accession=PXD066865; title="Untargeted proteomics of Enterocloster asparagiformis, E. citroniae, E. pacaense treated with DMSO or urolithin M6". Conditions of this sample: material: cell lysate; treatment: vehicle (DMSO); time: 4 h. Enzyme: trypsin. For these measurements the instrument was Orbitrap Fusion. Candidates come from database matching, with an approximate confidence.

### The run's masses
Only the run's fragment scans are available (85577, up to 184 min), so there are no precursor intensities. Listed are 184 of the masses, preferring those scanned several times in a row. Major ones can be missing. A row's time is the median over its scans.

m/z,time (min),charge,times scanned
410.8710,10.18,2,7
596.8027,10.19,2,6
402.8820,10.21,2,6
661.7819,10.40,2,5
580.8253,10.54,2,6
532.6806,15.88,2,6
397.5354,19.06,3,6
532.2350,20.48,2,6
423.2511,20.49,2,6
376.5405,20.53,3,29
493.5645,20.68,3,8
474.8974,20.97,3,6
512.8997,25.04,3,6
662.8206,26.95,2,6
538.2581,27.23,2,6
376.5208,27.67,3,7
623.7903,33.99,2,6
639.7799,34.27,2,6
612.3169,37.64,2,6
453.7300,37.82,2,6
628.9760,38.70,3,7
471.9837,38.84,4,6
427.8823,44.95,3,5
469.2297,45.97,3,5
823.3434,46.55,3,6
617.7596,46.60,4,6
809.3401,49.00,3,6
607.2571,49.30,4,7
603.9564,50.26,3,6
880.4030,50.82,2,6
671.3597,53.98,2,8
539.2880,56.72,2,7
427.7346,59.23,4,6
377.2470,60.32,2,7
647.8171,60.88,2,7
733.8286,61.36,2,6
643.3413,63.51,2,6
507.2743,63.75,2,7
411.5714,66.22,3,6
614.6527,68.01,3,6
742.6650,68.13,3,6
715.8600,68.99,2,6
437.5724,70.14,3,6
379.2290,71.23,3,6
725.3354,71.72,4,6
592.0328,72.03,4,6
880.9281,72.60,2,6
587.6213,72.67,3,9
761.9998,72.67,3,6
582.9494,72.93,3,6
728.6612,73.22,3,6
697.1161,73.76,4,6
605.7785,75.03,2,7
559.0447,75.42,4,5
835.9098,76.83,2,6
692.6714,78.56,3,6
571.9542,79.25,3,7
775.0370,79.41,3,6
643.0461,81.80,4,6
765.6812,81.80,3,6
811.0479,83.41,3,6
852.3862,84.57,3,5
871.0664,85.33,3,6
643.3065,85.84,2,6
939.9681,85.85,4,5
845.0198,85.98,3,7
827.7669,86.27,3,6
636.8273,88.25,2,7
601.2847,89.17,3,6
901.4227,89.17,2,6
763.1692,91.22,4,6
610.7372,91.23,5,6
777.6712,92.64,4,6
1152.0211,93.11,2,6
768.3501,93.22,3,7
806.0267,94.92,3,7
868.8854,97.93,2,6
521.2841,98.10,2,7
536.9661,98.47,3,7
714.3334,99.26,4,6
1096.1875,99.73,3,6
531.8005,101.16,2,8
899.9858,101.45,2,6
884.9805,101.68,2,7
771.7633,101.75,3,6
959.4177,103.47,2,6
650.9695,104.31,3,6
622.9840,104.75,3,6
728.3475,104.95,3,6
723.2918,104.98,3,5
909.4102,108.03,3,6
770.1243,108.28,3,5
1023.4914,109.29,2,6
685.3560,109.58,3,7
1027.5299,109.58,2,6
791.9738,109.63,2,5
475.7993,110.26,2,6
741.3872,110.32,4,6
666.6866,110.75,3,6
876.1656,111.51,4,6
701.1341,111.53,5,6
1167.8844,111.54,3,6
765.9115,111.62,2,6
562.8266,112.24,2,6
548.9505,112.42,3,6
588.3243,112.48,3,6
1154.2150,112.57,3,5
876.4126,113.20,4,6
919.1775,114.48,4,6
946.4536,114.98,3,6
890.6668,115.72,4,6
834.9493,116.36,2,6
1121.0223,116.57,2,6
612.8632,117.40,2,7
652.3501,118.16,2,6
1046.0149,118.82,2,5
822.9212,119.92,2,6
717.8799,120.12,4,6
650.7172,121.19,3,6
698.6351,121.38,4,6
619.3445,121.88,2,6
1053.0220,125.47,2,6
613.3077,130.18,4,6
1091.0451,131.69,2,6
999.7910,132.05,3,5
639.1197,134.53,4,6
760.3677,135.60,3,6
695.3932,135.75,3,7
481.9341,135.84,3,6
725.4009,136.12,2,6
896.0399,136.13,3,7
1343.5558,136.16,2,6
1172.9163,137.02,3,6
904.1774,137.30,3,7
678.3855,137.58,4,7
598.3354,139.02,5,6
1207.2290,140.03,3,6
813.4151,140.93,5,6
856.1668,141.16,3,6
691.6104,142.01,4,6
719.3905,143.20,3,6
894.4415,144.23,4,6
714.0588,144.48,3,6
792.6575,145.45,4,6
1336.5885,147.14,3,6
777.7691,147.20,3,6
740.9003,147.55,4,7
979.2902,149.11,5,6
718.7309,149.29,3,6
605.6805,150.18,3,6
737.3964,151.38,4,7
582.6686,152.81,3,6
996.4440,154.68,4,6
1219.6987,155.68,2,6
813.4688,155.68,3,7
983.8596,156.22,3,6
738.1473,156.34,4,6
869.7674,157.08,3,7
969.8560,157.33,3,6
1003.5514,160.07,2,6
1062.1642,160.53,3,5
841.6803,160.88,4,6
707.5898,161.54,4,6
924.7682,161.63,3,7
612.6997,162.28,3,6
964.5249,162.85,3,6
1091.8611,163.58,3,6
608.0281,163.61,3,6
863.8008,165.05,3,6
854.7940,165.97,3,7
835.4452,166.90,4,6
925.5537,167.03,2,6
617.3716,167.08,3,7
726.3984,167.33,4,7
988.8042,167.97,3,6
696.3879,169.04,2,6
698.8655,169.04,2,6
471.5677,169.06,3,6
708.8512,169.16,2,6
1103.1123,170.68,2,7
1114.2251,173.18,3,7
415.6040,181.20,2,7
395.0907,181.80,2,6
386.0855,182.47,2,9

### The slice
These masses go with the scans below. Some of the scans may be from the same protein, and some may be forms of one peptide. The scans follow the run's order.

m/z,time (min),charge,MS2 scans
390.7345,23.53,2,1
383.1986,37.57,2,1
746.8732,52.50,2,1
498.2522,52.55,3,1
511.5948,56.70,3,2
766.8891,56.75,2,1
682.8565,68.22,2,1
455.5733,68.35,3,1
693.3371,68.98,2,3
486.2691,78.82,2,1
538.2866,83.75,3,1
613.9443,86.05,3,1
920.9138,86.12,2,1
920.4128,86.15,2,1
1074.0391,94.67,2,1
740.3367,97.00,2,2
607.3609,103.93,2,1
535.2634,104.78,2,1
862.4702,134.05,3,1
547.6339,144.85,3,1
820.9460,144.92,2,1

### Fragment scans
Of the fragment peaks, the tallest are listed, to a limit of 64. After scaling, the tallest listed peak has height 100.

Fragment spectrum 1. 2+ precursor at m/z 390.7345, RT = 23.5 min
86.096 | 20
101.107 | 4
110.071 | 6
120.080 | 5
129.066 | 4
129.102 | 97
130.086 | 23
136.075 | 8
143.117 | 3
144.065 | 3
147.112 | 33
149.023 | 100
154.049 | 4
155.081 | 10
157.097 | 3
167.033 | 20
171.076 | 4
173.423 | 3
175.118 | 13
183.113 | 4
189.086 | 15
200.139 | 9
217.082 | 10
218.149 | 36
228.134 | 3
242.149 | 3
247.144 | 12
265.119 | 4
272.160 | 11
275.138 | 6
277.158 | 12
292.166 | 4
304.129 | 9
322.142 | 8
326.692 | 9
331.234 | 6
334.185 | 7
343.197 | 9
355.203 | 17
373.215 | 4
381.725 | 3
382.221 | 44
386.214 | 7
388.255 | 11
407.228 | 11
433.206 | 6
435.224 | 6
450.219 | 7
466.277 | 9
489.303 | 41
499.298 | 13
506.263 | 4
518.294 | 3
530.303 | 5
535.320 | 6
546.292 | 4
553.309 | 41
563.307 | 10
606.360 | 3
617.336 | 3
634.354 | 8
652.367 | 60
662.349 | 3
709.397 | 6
Proposed peptides:
  KYTGIAK | 95%
Protein: a variant or close relative of Phenylalanine--tRNA ligase beta subunit (pheT, A0ABV2FTR0, Enterocloster citroniae)
Peaks accounted for: y1-H2O (129.102); y6 (652.367); precursor-NH3^2 (382.221); y5 (489.303); y2 (218.149); y1 (147.112); y1-NH3 (130.086); imm. L/I (86.096); internal-TGI (272.160); y4 (388.255); internal-YTG-H2O (304.129); y2-H2O (200.139); internal-TGIA (343.197); internal-YTG (322.142); b6 (634.354); imm. Y (136.075); b2-NH3 (275.138); b4-NH3 (433.206); y3 (331.234); internal-YTGI (435.224); a1 (101.107); b5-NH3 (546.292); b2 (292.166); precursor-H2O^2 (381.725); a6 (606.360); internal-GIA (242.149)
Probable co-eluting peptide: AGVSYKR/2 at m/z 390.72, with b2 (129.066); y1 (175.118); b3 (228.134); y3 (466.277); y4 (553.309); y6 (709.397)

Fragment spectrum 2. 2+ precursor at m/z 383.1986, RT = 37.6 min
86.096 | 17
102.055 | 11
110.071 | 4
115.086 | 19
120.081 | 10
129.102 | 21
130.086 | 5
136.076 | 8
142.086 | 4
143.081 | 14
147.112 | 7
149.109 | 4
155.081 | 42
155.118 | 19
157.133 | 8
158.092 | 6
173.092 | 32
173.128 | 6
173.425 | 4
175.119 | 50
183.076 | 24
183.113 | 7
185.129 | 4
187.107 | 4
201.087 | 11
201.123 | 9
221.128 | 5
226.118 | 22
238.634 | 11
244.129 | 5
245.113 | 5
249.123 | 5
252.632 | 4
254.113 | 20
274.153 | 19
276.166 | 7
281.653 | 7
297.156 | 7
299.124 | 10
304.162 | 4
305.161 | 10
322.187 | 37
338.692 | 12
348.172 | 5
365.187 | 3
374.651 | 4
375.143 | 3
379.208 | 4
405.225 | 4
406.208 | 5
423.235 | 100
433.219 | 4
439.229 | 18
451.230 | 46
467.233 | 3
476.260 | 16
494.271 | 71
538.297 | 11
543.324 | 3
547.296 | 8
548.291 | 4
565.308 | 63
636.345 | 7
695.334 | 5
Proposed peptides:
  EAAATFR | 99%
Protein: Phenylalanine--tRNA ligase beta subunit (pheT, A0ABV2FTR0, Enterocloster citroniae)
Peaks accounted for: y3 (423.235); y4 (494.271); y5 (565.308); y1 (175.119); y2 (322.187); a2 (173.092); b2-H2O (183.076); b3-H2O (254.113); y5-H2O^2 (274.153); internal-AA-CO (115.086); y4-H2O (476.260); internal-AA (143.081); a1 (102.055); y4-H2O^2 (238.634); b2 (201.087); y2-NH3 (305.161); imm. F (120.081); y5-H2O (547.296); y6 (636.345); y1-NH3 (158.092); internal-TF-CO (221.128); y3-NH3 (406.208); internal-TF (249.123); a3 (244.129); y3-H2O (405.225)

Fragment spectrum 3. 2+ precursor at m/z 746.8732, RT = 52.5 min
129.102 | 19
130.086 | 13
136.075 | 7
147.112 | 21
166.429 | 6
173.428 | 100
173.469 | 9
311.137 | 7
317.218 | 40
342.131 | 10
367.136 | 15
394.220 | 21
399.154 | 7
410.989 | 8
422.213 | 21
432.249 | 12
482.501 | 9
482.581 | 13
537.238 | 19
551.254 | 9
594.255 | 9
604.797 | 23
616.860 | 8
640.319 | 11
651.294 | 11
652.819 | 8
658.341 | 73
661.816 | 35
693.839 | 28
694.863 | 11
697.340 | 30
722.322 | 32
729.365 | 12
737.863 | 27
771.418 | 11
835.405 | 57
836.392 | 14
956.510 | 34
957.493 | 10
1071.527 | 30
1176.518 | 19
Proposed peptides:
  VAGGHDGGALPEDGIK | 99%
Protein: a variant or close relative of Phenylalanine--tRNA ligase beta subunit (pheT, A0ABV2FTR0, Enterocloster citroniae)
Peaks accounted for: y6 (658.341); b10 (835.405); y3 (317.218); y14^2 (661.816); y10 (956.510); b9 (722.322); y15^2 (697.340); y11 (1071.527); precursor-H2O^2 (737.863); y12^2 (604.797); y1 (147.112); b5 (422.213); a5 (394.220); b6 (537.238); b13 (1176.518); y1-H2O (129.102); internal-GGHD (367.136); y1-NH3 (130.086); y4 (432.249); b8 (651.294); y6-H2O (640.319); y7 (771.418); internal-PED (342.131); b7 (594.255); y14-H2O^2 (652.819)

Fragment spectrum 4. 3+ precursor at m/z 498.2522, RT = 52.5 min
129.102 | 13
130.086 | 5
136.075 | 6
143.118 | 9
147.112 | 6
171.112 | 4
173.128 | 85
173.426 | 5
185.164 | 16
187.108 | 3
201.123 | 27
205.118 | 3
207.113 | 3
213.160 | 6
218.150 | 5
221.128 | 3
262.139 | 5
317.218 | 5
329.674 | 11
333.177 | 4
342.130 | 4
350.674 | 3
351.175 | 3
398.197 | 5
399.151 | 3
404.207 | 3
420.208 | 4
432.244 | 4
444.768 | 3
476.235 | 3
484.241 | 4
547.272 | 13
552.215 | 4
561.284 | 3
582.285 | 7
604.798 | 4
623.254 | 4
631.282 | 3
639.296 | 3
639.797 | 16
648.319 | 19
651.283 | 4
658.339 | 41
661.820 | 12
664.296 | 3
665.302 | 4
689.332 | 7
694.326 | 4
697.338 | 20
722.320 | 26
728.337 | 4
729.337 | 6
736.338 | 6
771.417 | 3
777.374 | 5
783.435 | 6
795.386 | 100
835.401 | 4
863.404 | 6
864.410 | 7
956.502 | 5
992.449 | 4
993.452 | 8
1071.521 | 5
Same neutral mass as scan 3, in a different charge state and at about the same time. Shared peaks include that scan's y4, y6, y7, y10, y11, y12^2, y14^2 and y15^2.
Proposed peptides:
  VAGGHDGGALPEDGIK | 99%
Protein: a variant or close relative of Phenylalanine--tRNA ligase beta subunit (pheT, A0ABV2FTR0, Enterocloster citroniae)
Peaks accounted for: y6 (658.339); b9 (722.320); y15^2 (697.338); y1-H2O (129.102); y14^2 (661.820); y6^2 (329.674); a2 (143.118); y1 (147.112); y10 (956.502); y11 (1071.521); y3 (317.218); y1-NH3 (130.086); y12^2 (604.798); b10 (835.401); b8 (651.283); y4 (432.244); b2 (171.112); a9 (694.326); internal-PED (342.130); b5-H2O (404.207); y7 (771.417); y5 (561.284); internal-PEDG (399.151)

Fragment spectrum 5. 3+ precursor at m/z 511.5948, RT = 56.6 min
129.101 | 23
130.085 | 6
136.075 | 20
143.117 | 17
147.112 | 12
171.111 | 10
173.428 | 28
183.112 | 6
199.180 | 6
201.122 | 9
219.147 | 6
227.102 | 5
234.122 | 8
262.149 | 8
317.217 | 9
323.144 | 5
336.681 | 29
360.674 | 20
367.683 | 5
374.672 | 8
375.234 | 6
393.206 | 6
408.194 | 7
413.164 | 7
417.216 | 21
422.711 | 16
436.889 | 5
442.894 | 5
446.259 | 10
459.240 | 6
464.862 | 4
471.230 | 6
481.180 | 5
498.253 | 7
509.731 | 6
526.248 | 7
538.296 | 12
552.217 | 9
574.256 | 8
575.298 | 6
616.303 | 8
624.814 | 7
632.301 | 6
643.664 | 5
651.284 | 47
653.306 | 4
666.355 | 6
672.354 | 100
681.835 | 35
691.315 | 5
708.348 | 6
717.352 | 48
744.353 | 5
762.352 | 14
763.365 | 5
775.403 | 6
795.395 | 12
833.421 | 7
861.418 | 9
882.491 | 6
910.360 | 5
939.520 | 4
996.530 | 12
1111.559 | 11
Proposed peptides:
  VAGGHDGGPLPEEGIK | 99%
Protein: Phenylalanine--tRNA ligase beta subunit (pheT, A0ABV2FTR0, Enterocloster citroniae)
Peaks accounted for: y6 (672.354); y15^2 (717.352); b8 (651.284); y14^2 (681.835); y6^2 (336.681); y1-H2O (129.101); a2 (143.117); y10 (996.530); y1 (147.112); y11 (1111.559); y4 (446.259); b2 (171.111); b10 (861.418); y3 (317.217); b9^2 (374.672); y12-NH3^2 (616.303); y12^2 (624.814); internal-PEEG (413.164); internal-PEEGI (526.248); a10 (833.421); y1-NH3 (130.085); y8 (882.491); y5 (575.298); y15-H2O^2 (708.348); internal-PE (227.102); internal-AGGH (323.144); y9 (939.520)

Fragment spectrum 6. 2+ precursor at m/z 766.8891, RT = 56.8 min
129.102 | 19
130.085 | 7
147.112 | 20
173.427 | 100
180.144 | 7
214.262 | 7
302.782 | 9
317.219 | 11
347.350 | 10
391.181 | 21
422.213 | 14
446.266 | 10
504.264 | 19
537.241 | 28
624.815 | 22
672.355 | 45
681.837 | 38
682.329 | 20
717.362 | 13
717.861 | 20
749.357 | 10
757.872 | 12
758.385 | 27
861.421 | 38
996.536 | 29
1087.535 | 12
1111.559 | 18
The same neutral mass as scan 5, in a different charge state and at about the same time. Recurring here: scan 5's y3, y4, y6, y10, y11, y12^2, y14^2 and y15^2.
Proposed peptides:
  VAGGHDGGPLPEEGIK | 99%
Protein: Phenylalanine--tRNA ligase beta subunit (pheT, A0ABV2FTR0, Enterocloster citroniae)
Peaks accounted for: y6 (672.355); y14^2 (681.837); b10 (861.421); y10 (996.536); b6 (537.241); y12^2 (624.815); y15^2 iso1 (717.861); y1 (147.112); y1-H2O (129.102); y11 (1111.559); b5 (422.213); y15^2 (717.362); y3 (317.219); y4 (446.266); y1-NH3 (130.085)

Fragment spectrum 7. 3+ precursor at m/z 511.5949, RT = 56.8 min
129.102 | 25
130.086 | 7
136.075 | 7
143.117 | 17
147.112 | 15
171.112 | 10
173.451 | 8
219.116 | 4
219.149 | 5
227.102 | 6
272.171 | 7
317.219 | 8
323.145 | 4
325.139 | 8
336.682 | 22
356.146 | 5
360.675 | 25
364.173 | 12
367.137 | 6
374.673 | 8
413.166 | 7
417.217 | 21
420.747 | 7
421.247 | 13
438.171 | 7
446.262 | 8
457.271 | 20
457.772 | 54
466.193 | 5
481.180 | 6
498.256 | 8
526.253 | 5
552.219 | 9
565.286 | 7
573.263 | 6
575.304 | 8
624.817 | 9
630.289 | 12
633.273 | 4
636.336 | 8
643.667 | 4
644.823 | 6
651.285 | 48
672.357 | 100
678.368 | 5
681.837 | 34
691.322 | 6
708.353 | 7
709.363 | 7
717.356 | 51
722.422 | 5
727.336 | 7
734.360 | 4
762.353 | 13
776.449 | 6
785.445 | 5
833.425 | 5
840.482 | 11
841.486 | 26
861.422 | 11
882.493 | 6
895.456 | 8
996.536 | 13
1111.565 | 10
Same precursor as scan 5 and at about the same time. Shared peaks include scan 5's y6, y6^2, y8, y10, y11, y12^2, y14^2 and y15^2.
Proposed peptides:
  VAGGHDGGPLPEEGIK | 99%
Protein: Phenylalanine--tRNA ligase beta subunit (pheT, A0ABV2FTR0, Enterocloster citroniae)
Peaks accounted for: y6 (672.357); y15^2 (717.356); b8 (651.285); y14^2 (681.837); y1-H2O (129.102); y6^2 (336.682); a2 (143.117); y1 (147.112); y10 (996.536); b10 (861.422); b2 (171.112); y11 (1111.565); y12^2 (624.817); y3 (317.219); y4 (446.262); y5 (575.304); b9^2 (374.673); y1-NH3 (130.086); y15-H2O^2 (708.353); internal-PEEG (413.166); y8 (882.493); internal-PE (227.102); internal-GGHD (367.137); a10 (833.425); internal-PEE (356.146); internal-PEEGI (526.253); y7 (785.445); internal-AGGH (323.145); b8-H2O (633.273)

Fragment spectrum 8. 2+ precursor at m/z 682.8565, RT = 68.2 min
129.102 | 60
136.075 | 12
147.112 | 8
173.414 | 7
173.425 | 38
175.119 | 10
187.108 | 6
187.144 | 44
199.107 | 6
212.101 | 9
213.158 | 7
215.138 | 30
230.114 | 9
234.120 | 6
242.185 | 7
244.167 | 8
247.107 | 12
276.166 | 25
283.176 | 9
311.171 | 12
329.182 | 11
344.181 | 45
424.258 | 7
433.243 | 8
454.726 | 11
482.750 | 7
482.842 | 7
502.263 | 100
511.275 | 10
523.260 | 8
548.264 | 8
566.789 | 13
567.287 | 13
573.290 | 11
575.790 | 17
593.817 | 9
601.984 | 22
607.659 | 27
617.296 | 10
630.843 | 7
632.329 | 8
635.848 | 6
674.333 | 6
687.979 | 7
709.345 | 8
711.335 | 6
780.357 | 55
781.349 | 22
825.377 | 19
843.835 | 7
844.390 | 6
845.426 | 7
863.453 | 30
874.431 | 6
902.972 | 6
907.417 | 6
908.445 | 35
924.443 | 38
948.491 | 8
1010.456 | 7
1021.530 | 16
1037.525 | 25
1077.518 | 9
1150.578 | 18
Proposed peptides:
  TIELKYDPETR | 99%
Protein: Phenylalanine--tRNA ligase beta subunit (pheT, A0ABV2FTR0, Enterocloster citroniae)
Peaks accounted for: y4 (502.263); y6 (780.357); b3 (344.181); a2 (187.144); y7 (908.445); b7 (863.453); b2 (215.138); y2 (276.166); y9 (1150.578); y9^2 (575.790); y8 (1021.530); y9-NH3^2 (567.287); y9-H2O^2 (566.789); imm. Y (136.075); y7^2 (454.726); y1 (175.119); y5 (617.296); y8^2 (511.275); y10^2 (632.329); internal-LK (242.185); b7-H2O (845.426); precursor-NH3^2 (674.333)

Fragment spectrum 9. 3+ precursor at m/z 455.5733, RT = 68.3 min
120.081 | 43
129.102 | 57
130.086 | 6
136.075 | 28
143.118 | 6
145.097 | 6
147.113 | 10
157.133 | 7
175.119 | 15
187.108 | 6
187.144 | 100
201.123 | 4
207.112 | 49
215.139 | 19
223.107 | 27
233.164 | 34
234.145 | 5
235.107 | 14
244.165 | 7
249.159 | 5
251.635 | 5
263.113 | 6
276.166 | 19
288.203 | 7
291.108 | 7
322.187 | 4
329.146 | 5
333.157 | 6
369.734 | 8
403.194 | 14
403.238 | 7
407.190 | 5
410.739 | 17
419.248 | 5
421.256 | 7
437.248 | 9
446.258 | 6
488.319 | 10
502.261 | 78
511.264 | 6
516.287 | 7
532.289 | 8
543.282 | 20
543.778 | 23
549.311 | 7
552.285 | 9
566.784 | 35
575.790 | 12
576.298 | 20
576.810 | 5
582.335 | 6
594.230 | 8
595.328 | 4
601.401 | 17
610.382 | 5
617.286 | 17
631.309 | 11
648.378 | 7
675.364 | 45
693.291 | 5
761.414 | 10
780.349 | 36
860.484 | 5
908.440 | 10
Same neutral mass as scan 8, in a different charge state and at about the same time. The peaks in common include scan 8's y1, y2, y4, y5, y6, y7, y8^2 and y9^2.
Proposed peptides:
  TIELKYDPETR | 99%
Protein: Phenylalanine--tRNA ligase beta subunit (pheT, A0ABV2FTR0, Enterocloster citroniae)
Peaks accounted for: a2 (187.144); y4 (502.261); y6 (780.349); y9-H2O^2 (566.784); imm. Y (136.075); y2 (276.166); b2 (215.139); y5 (617.286); y1 (175.119); y9^2 (575.790); y7 (908.440); y8^2 (511.264); y4^2 (251.635); internal-KYD (407.190)

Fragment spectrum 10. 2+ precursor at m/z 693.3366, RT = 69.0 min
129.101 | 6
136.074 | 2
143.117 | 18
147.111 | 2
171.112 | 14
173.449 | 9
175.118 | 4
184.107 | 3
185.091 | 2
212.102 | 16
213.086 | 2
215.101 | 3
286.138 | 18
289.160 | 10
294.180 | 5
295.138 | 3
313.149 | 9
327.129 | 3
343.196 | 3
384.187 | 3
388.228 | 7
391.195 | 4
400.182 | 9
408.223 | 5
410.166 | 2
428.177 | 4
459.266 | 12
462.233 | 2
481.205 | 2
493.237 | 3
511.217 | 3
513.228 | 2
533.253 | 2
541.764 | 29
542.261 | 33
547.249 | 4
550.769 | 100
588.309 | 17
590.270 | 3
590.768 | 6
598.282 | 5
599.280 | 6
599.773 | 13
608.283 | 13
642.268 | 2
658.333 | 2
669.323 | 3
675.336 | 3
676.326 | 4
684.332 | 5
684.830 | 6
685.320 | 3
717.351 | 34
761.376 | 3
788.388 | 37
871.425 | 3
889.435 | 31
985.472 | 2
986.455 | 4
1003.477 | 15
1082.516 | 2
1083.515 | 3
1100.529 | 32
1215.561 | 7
Proposed peptides:
  GLDPNTAEEAVNR | 99%
Protein: Phenylalanine--tRNA ligase beta subunit (pheT, A0ABV2FTR0, Enterocloster citroniae)
Peaks accounted for: y10^2 (550.769); y7 (788.388); y6 (717.351); y10-NH3^2 (542.261); y10 (1100.529); y8 (889.435); y10-H2O^2 (541.764); b3 (286.138); a2 (143.117); y5 (588.309); internal-PN (212.102); y9 (1003.477); b2 (171.112); y11^2 (608.283); y11-NH3^2 (599.773); y4 (459.266); y2 (289.160); internal-PNT (313.149); y11 (1215.561); y3 (388.228); y11-H2O^2 (599.280); precursor-H2O^2 iso1 (684.830); b6 (598.282); precursor-H2O^2 (684.332); internal-DPNT (428.177); y1 (175.118); y9-NH3 (986.455); y9-H2O^2 (493.237); internal-PNT-H2O (295.138); y8-H2O (871.425); internal-PNTA (384.187); b7 (669.323); internal-PN-CO (184.107); internal-DPN (327.129); internal-DP (213.086); internal-DP-CO (185.091); y10-H2O (1082.516); y9-H2O (985.472); internal-PNTAEE (642.268); internal-PNTAE (513.228)

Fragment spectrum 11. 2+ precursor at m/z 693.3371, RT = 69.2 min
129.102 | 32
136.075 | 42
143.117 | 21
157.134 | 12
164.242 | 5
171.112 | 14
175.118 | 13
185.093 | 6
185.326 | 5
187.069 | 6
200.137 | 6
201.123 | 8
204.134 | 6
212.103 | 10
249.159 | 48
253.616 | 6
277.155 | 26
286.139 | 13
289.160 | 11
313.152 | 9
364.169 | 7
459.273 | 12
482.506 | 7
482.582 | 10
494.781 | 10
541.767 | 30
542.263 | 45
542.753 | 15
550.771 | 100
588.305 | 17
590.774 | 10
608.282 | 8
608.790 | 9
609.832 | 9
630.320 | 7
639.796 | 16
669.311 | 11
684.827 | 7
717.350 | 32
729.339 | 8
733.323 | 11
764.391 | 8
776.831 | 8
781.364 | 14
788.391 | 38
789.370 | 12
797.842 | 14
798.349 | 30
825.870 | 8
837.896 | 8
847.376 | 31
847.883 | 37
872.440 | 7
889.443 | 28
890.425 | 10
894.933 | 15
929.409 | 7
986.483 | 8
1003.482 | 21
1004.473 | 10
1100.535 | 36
Same precursor as scan 10 and at about the same time. Recurring here: scan 10's y5, y6, y7, y8, y9, y10, y10^2 and y11^2.
Proposed peptides:
  GLDPNTAEEAVNR | 99%
Protein: Phenylalanine--tRNA ligase beta subunit (pheT, A0ABV2FTR0, Enterocloster citroniae)
Peaks accounted for: y10^2 (550.771); y10-NH3^2 (542.263); y7 (788.391); y10 (1100.535); y6 (717.350); b8 (798.349); y10-H2O^2 (541.767); y8 (889.443); y9 (1003.482); a2 (143.117); y5 (588.305); b2 (171.112); y1 (175.118); b3 (286.139); y4 (459.273); b7 (669.311); y2 (289.160); internal-PN (212.103); internal-PNT (313.152); y11^2 (608.282); precursor-NH3^2 (684.827)

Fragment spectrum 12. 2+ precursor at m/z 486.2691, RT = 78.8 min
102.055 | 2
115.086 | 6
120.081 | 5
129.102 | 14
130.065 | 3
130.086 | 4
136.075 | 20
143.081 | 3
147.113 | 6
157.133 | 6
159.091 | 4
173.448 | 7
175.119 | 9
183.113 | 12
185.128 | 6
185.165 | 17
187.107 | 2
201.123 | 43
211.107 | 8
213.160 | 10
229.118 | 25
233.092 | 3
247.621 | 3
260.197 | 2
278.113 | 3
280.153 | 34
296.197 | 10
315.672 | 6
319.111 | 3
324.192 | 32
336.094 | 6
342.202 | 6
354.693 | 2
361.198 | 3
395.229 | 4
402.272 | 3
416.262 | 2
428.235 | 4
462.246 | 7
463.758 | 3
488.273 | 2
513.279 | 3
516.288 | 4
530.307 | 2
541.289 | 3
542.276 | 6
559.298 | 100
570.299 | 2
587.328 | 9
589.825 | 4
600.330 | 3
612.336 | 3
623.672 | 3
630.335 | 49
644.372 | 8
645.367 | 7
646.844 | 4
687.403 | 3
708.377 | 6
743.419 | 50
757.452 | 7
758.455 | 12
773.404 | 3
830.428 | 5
Proposed peptides:
  EVIAPTWR | 99%
Protein: Phenylalanine--tRNA ligase beta subunit (pheT, A0ABV2FTR0, Enterocloster citroniae)
Peaks accounted for: y4 (559.298); y6 (743.419); y5 (630.335); a2 (201.123); y4^2 (280.153); b3-H2O (324.192); b2 (229.118); internal-VI-CO (185.165); internal-VI (213.160); y1 (175.119); b2-H2O (211.107); y3 (462.246); internal-IA-CO (157.133); b3 (342.202); internal-IA (185.128); y5^2 (315.672); y4-NH3 (542.276); imm. W (159.091); b4-H2O (395.229); y4-H2O (541.289); y2 (361.198); a1 (102.055)

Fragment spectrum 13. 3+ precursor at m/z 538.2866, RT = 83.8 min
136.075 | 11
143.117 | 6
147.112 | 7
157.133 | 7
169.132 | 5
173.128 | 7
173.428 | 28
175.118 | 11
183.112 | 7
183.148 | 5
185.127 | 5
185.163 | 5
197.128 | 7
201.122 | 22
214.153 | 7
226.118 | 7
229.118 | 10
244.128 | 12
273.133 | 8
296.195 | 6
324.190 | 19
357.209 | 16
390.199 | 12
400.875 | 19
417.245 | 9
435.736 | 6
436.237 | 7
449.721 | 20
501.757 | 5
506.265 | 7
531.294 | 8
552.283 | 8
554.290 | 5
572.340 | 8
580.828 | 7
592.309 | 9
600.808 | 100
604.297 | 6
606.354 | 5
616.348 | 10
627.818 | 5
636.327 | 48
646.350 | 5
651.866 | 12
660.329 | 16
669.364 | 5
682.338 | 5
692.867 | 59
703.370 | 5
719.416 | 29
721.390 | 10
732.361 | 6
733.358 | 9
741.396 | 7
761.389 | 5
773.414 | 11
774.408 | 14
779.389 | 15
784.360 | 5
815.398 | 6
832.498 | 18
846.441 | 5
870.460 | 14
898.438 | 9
Compared with scan 12, this peptide measures about 641.31 Da heavier. Shared peaks include that scan's b2 and y1. Shifted by that mass, divided by the ion's charge: that scan's y4^2 to 600.808 (y9^2 here), y5^2 to 636.327 (y10^2 here).
Proposed peptides:
  EVIAPTWRQDLER | 99%
Protein: Phenylalanine--tRNA ligase beta subunit (pheT, A0ABV2FTR0, Enterocloster citroniae)
Peaks accounted for: y9^2 (600.808); y11^2 (692.867); y10^2 (636.327); a2 (201.122); b3-H2O (324.190); y5 (660.329); y1 (175.118); b2 (229.118); y3 (417.245); y8^2 (552.283); y7^2 (501.757); y10-NH3^2 (627.818)

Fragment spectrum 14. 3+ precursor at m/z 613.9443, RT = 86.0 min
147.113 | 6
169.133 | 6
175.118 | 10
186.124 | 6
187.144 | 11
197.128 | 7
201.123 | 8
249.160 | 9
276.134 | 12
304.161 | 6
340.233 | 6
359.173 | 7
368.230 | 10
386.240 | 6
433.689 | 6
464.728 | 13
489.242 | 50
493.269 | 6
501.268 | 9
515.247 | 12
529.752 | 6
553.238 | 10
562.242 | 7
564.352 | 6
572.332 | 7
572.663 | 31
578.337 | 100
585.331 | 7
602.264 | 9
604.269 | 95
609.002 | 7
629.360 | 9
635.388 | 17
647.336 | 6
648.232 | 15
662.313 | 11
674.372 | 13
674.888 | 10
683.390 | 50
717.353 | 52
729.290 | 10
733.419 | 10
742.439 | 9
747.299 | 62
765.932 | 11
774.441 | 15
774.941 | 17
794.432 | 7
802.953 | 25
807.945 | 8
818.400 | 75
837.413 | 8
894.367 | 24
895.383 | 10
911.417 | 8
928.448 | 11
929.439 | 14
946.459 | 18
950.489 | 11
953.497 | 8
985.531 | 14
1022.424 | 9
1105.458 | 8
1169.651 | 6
Proposed peptides:
  C[+58.0055]AKDGDVFQTLDGQER | 90%
Protein: Phenylalanine--tRNA ligase beta subunit (pheT, A0ABV2FTR0, Enterocloster citroniae)
Peaks accounted for: y5 (604.269); y7 (818.400); b7 (747.299); y6 (717.353); y4 (489.242); b8 (894.367); y8 (946.459); b6 (648.232); y8-NH3 (929.439); y8-H2O^2 (464.728); internal-FQ (276.134); y8-H2O (928.448); b7-H2O (729.290); y1 (175.118); b10-H2O^2 (553.238); b9 (1022.424); b10-H2O (1105.458); b10^2 (562.242); y2 (304.161)

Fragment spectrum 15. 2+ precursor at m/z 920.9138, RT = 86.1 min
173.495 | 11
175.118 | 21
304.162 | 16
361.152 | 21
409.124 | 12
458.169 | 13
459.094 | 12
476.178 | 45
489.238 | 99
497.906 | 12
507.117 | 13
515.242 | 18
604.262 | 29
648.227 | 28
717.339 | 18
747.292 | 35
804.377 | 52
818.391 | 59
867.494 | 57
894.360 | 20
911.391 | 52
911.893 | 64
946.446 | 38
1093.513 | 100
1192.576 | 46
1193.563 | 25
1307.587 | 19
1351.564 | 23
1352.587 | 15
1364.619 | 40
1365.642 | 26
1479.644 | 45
Proposed peptides:
  C[+58.0055]AKDGDVFQTLDGQER at M+1 | 90%
Protein: Phenylalanine--tRNA ligase beta subunit (pheT, A0ABV2FTR0, Enterocloster citroniae)
Peaks accounted for: y9 (1093.513); y4 (489.238); precursor-NH3^2 (911.893); y7 (818.391); y14^2 (804.377); precursor-H2O^2 (911.391); y10 (1192.576); b4 (476.178); y13 (1479.644); y12 (1364.619); y8 (946.446); b7 (747.292); y5 (604.262); b6 (648.227); b12 (1351.564); y1 (175.118); b3 (361.152); b8 (894.360); y11 (1307.587); y6 (717.339); y2 (304.162); b4-H2O (458.169)

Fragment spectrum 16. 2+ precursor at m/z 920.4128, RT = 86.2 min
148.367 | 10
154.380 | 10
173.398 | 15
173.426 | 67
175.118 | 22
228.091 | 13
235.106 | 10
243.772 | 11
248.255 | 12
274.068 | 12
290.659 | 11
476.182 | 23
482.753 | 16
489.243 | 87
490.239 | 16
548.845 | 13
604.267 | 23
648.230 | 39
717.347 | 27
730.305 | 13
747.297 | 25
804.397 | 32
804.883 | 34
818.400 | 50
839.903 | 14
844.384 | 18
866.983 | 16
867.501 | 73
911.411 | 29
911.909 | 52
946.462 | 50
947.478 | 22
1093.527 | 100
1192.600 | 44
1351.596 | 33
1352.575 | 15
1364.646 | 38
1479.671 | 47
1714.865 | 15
Same neutral mass as scan 14, at another charge and at about the same time. The peaks in common include that scan's b6, b7, y1, y4, y5, y6, y7 and y8.
Proposed peptides:
  C[+58.0055]AKDGDVFQTLDGQER | 90%
Protein: Phenylalanine--tRNA ligase beta subunit (pheT, A0ABV2FTR0, Enterocloster citroniae)
Peaks accounted for: y9 (1093.527); y4 (489.243); precursor-NH3^2 (911.909); y8 (946.462); y7 (818.400); y13 (1479.671); y10 (1192.600); b6 (648.230); y12 (1364.646); b12 (1351.596); y14^2 (804.397); precursor-H2O^2 (911.411); y6 (717.347); b7 (747.297); y5 (604.267); b4 (476.182); y1 (175.118); y15^2 (839.903)

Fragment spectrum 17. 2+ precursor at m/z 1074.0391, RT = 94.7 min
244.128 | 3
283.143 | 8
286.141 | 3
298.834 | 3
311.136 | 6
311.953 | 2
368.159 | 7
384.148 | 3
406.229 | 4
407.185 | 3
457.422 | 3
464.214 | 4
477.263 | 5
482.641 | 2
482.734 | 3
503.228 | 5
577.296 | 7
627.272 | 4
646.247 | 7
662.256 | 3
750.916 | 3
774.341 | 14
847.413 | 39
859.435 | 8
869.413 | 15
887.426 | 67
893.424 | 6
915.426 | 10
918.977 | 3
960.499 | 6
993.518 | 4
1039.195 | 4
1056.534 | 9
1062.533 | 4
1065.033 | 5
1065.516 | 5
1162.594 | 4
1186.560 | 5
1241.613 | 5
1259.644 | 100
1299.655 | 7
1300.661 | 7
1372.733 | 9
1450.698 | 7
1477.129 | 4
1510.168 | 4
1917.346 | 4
Proposed peptides:
  FYGYDKIPTTLPSGEATTGK at M+1 | 99%
Protein: Phenylalanine--tRNA ligase beta subunit (pheT, A0ABV2FTR0, Enterocloster citroniae)
Peaks accounted for: y13 (1259.644); b7 (887.426); y9 (847.413); b7-H2O (869.413); b6 (774.341); y14 (1372.733); a7 (859.435); a2 (283.143); b11 iso1 (1300.661); b5 (646.247); b11 (1299.655); b3 (368.159); y10 (960.499); b2 (311.136); b10 (1186.560); y5 (477.263); precursor-NH3^2 (1065.033); y4 (406.229); internal-GYDK (464.214); y12 (1162.594); y15^2 (750.916); internal-DK (244.128)

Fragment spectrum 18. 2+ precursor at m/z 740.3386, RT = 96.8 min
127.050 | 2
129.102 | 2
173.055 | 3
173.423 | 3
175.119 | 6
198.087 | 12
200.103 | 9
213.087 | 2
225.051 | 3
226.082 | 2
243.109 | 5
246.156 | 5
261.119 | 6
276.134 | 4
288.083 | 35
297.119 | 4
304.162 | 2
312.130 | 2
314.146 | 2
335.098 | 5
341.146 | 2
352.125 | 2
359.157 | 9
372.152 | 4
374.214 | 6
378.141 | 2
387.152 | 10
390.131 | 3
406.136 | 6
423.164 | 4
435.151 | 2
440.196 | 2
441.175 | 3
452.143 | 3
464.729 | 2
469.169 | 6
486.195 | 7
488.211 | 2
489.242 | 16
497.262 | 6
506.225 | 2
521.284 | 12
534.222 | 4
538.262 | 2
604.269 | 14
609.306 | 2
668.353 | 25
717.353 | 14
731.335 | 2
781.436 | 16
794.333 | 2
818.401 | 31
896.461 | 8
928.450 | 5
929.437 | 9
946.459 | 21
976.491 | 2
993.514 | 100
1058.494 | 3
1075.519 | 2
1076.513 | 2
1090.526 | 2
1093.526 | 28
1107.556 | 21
Against scan 16, this peptide measures about 360.15 Da lighter. Recurring here: that scan's y1, y4, y5, y6, y7, y8 and y9. Shifted by that mass: scan 16's b6 to 288.083 (b3 here), b7 to 387.152 (b4 here).
Proposed peptides:
  DGDVFQTLDGQER | 99%
Protein: Phenylalanine--tRNA ligase beta subunit (pheT, A0ABV2FTR0, Enterocloster citroniae)
Peaks accounted for: b3 (288.083); y7 (818.401); y9 (1093.526); y8 (946.459); y4 (489.242); y5 (604.269); y6 (717.353); b4 (387.152); a4 (359.157); y8-NH3 (929.437); y1 (175.119); y8-H2O (928.450); b5 (534.222); b2 (173.055); y8-H2O^2 (464.729); y2 (304.162); y9-H2O iso1 (1076.513); y9-H2O^2 (538.262); y9-H2O (1075.519); precursor-H2O^2 (731.335); a5 (506.225)

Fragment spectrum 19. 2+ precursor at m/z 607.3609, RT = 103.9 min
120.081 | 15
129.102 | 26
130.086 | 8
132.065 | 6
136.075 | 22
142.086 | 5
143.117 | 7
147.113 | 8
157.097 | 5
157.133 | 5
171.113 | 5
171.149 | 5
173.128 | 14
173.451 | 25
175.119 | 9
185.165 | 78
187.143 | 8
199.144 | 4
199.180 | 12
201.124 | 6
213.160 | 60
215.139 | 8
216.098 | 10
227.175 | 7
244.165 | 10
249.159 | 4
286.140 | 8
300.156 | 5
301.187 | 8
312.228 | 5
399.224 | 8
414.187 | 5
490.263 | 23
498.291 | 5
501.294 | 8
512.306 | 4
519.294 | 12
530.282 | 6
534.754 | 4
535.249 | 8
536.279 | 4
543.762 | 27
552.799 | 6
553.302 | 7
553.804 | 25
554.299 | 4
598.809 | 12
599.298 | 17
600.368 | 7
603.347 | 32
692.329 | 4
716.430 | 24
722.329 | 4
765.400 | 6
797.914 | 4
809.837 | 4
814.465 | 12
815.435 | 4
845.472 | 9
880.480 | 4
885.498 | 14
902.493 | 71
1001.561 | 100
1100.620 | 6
Proposed peptides:
  IVVGEILSVER | 99%
Protein: Phenylalanine--tRNA ligase beta subunit (pheT, A0ABV2FTR0, Enterocloster citroniae)
Peaks accounted for: y9 (1001.561); a2 (185.165); y8 (902.493); b2 (213.160); y5 (603.347); internal-VG-CO (129.102); y6 (716.430); y4 (490.263); internal-LS-CO (173.128); internal-IL-CO (199.180); y7 (845.472); y1 (175.119); internal-VGEI (399.224); internal-VGE (286.140); internal-IL (227.175); internal-LS (201.124); y10 (1100.620); internal-VV-CO (171.149); internal-GEI (300.156); b3 (312.228); b5 (498.291); internal-VG (157.097); internal-VV (199.144)
Probable co-eluting peptide: TGGLADVVGSLPK/2 at m/z 607.34, with y1 (147.113); b3 (216.098); y2 (244.165); y6 (600.368); y8 (814.465); y9 (885.498)

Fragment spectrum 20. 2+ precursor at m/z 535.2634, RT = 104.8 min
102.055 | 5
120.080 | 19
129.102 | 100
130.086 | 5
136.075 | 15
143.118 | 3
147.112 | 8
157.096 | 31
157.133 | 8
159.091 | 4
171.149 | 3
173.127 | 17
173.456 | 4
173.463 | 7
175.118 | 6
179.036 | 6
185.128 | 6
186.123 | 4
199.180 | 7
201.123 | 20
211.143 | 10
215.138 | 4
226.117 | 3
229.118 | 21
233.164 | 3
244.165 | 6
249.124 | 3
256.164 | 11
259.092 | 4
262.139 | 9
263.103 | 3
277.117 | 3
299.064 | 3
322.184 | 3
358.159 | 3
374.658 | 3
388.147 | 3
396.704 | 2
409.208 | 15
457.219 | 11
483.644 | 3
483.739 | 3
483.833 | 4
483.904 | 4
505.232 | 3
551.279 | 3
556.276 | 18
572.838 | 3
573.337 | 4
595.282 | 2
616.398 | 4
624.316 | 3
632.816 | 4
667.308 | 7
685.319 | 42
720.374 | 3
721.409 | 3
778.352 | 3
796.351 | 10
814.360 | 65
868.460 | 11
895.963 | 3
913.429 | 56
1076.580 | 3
Proposed peptides:
  GVVEEFFDK | 99%
Protein: a variant or close relative of Phenylalanine--tRNA ligase beta subunit (pheT, A0ABV2FTR0, Enterocloster citroniae)
Peaks accounted for: a2 (129.102); y6 (814.360); y7 (913.429); y5 (685.319); b2 (157.096); internal-VE (229.118); internal-VE-CO (201.123); imm. F (120.080); y4 (556.276); y3 (409.208); y7^2 (457.219); b3 (256.164); y6-H2O (796.351); y2 (262.139); y1 (147.112); y5-H2O (667.308); imm. E (102.055); y1-NH3 (130.086); internal-EE (259.092); internal-VEEF (505.232); internal-EF-CO (249.124); internal-VEE (358.159); internal-EF (277.117); internal-FD (263.103)

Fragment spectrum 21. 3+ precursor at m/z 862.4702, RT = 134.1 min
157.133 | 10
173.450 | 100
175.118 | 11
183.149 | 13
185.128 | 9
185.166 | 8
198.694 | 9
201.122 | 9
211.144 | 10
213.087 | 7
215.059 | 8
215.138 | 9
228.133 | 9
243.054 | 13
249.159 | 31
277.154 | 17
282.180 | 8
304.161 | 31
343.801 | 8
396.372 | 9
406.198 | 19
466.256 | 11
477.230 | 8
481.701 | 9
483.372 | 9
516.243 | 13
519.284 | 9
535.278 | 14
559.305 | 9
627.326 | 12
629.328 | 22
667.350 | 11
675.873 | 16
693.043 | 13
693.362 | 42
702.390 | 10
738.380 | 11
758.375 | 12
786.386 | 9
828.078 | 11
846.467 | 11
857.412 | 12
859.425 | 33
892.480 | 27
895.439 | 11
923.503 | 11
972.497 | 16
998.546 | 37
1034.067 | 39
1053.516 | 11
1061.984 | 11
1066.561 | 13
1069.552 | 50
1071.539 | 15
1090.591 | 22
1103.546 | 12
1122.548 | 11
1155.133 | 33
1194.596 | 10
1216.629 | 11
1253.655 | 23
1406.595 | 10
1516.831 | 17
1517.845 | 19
Proposed peptides:
  LYELANVYRPIALPLTELPDER | 99%
Protein: a variant or close relative of Phenylalanine--tRNA ligase beta subunit (pheT, A0ABV2FTR0, Enterocloster citroniae)
Peaks accounted for: y9 (1069.552); y18^2 (1034.067); y17^2 (998.546); y20^2 (1155.133); y7 (859.425); y2 (304.161); a2 (249.159); y11 (1253.655); y19^2 (1090.591); y5 (629.328); b3 (406.198); b13 iso1 (1517.845); b13 (1516.831); b2 (277.154); y8 (972.497); y9^2 (535.278); internal-PI-CO (183.149); y4 (516.243); y6 (758.375); y1 (175.118); b12^2 (702.390); internal-PI (211.144); internal-LA-CO (157.133); internal-LT (215.138); b4 (519.284); internal-LA (185.128); internal-PIA (282.180); internal-PD (213.087)

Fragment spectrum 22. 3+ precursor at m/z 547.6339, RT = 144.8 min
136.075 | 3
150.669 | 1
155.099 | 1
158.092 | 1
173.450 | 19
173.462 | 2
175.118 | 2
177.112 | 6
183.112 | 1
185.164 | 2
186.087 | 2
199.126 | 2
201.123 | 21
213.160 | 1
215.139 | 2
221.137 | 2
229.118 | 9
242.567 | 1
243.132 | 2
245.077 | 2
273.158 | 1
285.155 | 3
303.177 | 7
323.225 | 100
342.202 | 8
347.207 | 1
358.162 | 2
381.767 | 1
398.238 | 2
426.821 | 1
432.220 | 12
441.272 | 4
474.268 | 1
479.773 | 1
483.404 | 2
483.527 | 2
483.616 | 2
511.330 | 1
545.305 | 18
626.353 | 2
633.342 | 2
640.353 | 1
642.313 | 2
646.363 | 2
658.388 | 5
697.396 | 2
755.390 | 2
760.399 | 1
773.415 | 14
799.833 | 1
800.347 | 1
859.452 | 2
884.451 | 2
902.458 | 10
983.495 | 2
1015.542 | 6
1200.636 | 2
Proposed peptides:
  DILVGQIEDIIEQR | 99%
Protein: a variant or close relative of Phenylalanine--tRNA ligase beta subunit (pheT, A0ABV2FTR0, Enterocloster citroniae)
Peaks accounted for: a2 (201.123); y4 (545.305); y6 (773.415); y3 (432.220); y7 (902.458); b2 (229.118); b3 (342.202); y2 (303.177); y8 (1015.542); y5 (658.388); b4 (441.272); internal-VGQ (285.155); internal-GQ (186.087); internal-LV-CO (185.164); b6 (626.353); internal-LVGQ (398.238); b9 (983.495); y1 (175.118); internal-IE (243.132); internal-IED (358.162); y7-H2O (884.451); internal-IE-CO (215.139); internal-ED (245.077); internal-LV (213.160); y4^2 (273.158); y1-NH3 (158.092)

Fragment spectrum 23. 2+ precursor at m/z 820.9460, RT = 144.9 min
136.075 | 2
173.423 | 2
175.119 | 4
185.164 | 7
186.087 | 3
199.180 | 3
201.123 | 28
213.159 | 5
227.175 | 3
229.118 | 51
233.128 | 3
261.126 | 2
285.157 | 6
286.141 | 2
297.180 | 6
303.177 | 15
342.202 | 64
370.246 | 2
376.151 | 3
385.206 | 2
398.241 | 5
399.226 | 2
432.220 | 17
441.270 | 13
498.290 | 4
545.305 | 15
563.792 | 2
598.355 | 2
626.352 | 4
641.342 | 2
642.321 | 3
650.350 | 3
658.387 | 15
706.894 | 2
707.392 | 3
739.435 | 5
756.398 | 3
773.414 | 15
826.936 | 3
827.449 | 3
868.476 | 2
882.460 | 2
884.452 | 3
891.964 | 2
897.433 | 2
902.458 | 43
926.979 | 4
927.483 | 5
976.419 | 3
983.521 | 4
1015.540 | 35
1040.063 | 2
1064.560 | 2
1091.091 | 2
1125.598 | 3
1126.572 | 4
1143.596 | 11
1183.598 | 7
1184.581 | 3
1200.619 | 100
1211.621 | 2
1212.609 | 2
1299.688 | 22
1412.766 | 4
Same neutral mass as scan 22, at another charge and at about the same time. Shared peaks include scan 22's y1, y2, y3, y4, y5, y6, y7 and y8.
Proposed peptides:
  DILVGQIEDIIEQR | 99%
Protein: a variant or close relative of Phenylalanine--tRNA ligase beta subunit (pheT, A0ABV2FTR0, Enterocloster citroniae)
Peaks accounted for: y10 (1200.619); b3 (342.202); b2 (229.118); y7 (902.458); y8 (1015.540); a2 (201.123); y11 (1299.688); y3 (432.220); y4 (545.305); y6 (773.414); y5 (658.387); y2 (303.177); b4 (441.270); y9 (1143.596); internal-LV-CO (185.164); y10-NH3 (1183.598); internal-VGQ (285.157); internal-LV (213.159); b7 (739.435); internal-LVGQ (398.241); b6 (626.352); y1 (175.119); b5 (498.290); y9-NH3 (1126.572); y12 (1412.766); internal-IL (227.175); y12^2 iso1 (707.392); internal-IL-CO (199.180); internal-GQ (186.087); y11^2 (650.350); y7-H2O (884.452); y9-H2O (1125.598); y12^2 (706.894); b8 (868.476); y9-NH3^2 (563.792); a6 (598.355); y11-H2O^2 (641.342)

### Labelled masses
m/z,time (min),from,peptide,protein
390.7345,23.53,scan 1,KYTGIAK,a variant or close relative of pheT
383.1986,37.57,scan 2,EAAATFR,pheT
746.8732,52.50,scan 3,VAGGHDGGALPEDGIK,a variant or close relative of pheT
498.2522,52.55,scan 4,VAGGHDGGALPEDGIK,a variant or close relative of pheT
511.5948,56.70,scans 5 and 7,VAGGHDGGPLPEEGIK,pheT
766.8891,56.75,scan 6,VAGGHDGGPLPEEGIK,pheT
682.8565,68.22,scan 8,TIELKYDPETR,pheT
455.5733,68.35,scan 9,TIELKYDPETR,pheT
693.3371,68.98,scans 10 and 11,GLDPNTAEEAVNR,pheT
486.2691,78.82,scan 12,EVIAPTWR,pheT
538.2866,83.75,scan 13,EVIAPTWRQDLER,pheT
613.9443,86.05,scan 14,C[+58.0055]AKDGDVFQTLDGQER,pheT
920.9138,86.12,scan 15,C[+58.0055]AKDGDVFQTLDGQER at M+1,pheT
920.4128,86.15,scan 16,C[+58.0055]AKDGDVFQTLDGQER,pheT
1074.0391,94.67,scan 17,FYGYDKIPTTLPSGEATTGK at M+1,pheT
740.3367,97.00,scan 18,DGDVFQTLDGQER,pheT
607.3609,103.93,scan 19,IVVGEILSVER,pheT
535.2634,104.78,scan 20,GVVEEFFDK,a variant or close relative of pheT
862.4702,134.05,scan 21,LYELANVYRPIALPLTELPDER,a variant or close relative of pheT
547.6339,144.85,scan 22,DILVGQIEDIIEQR,a variant or close relative of pheT
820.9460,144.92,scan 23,DILVGQIEDIIEQR,a variant or close relative of pheT

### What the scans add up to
- Scans 1, 2, 3, 4, 5, 6, 7, 8, 9, 10, 11, 12, 13, 14, 15, 16, 17, 18, 19, 20, 21, 22 and 23: 15 peptides of Phenylalanine--tRNA ligase beta subunit (pheT, A0ABV2FTR0, Enterocloster citroniae) or of its close relatives.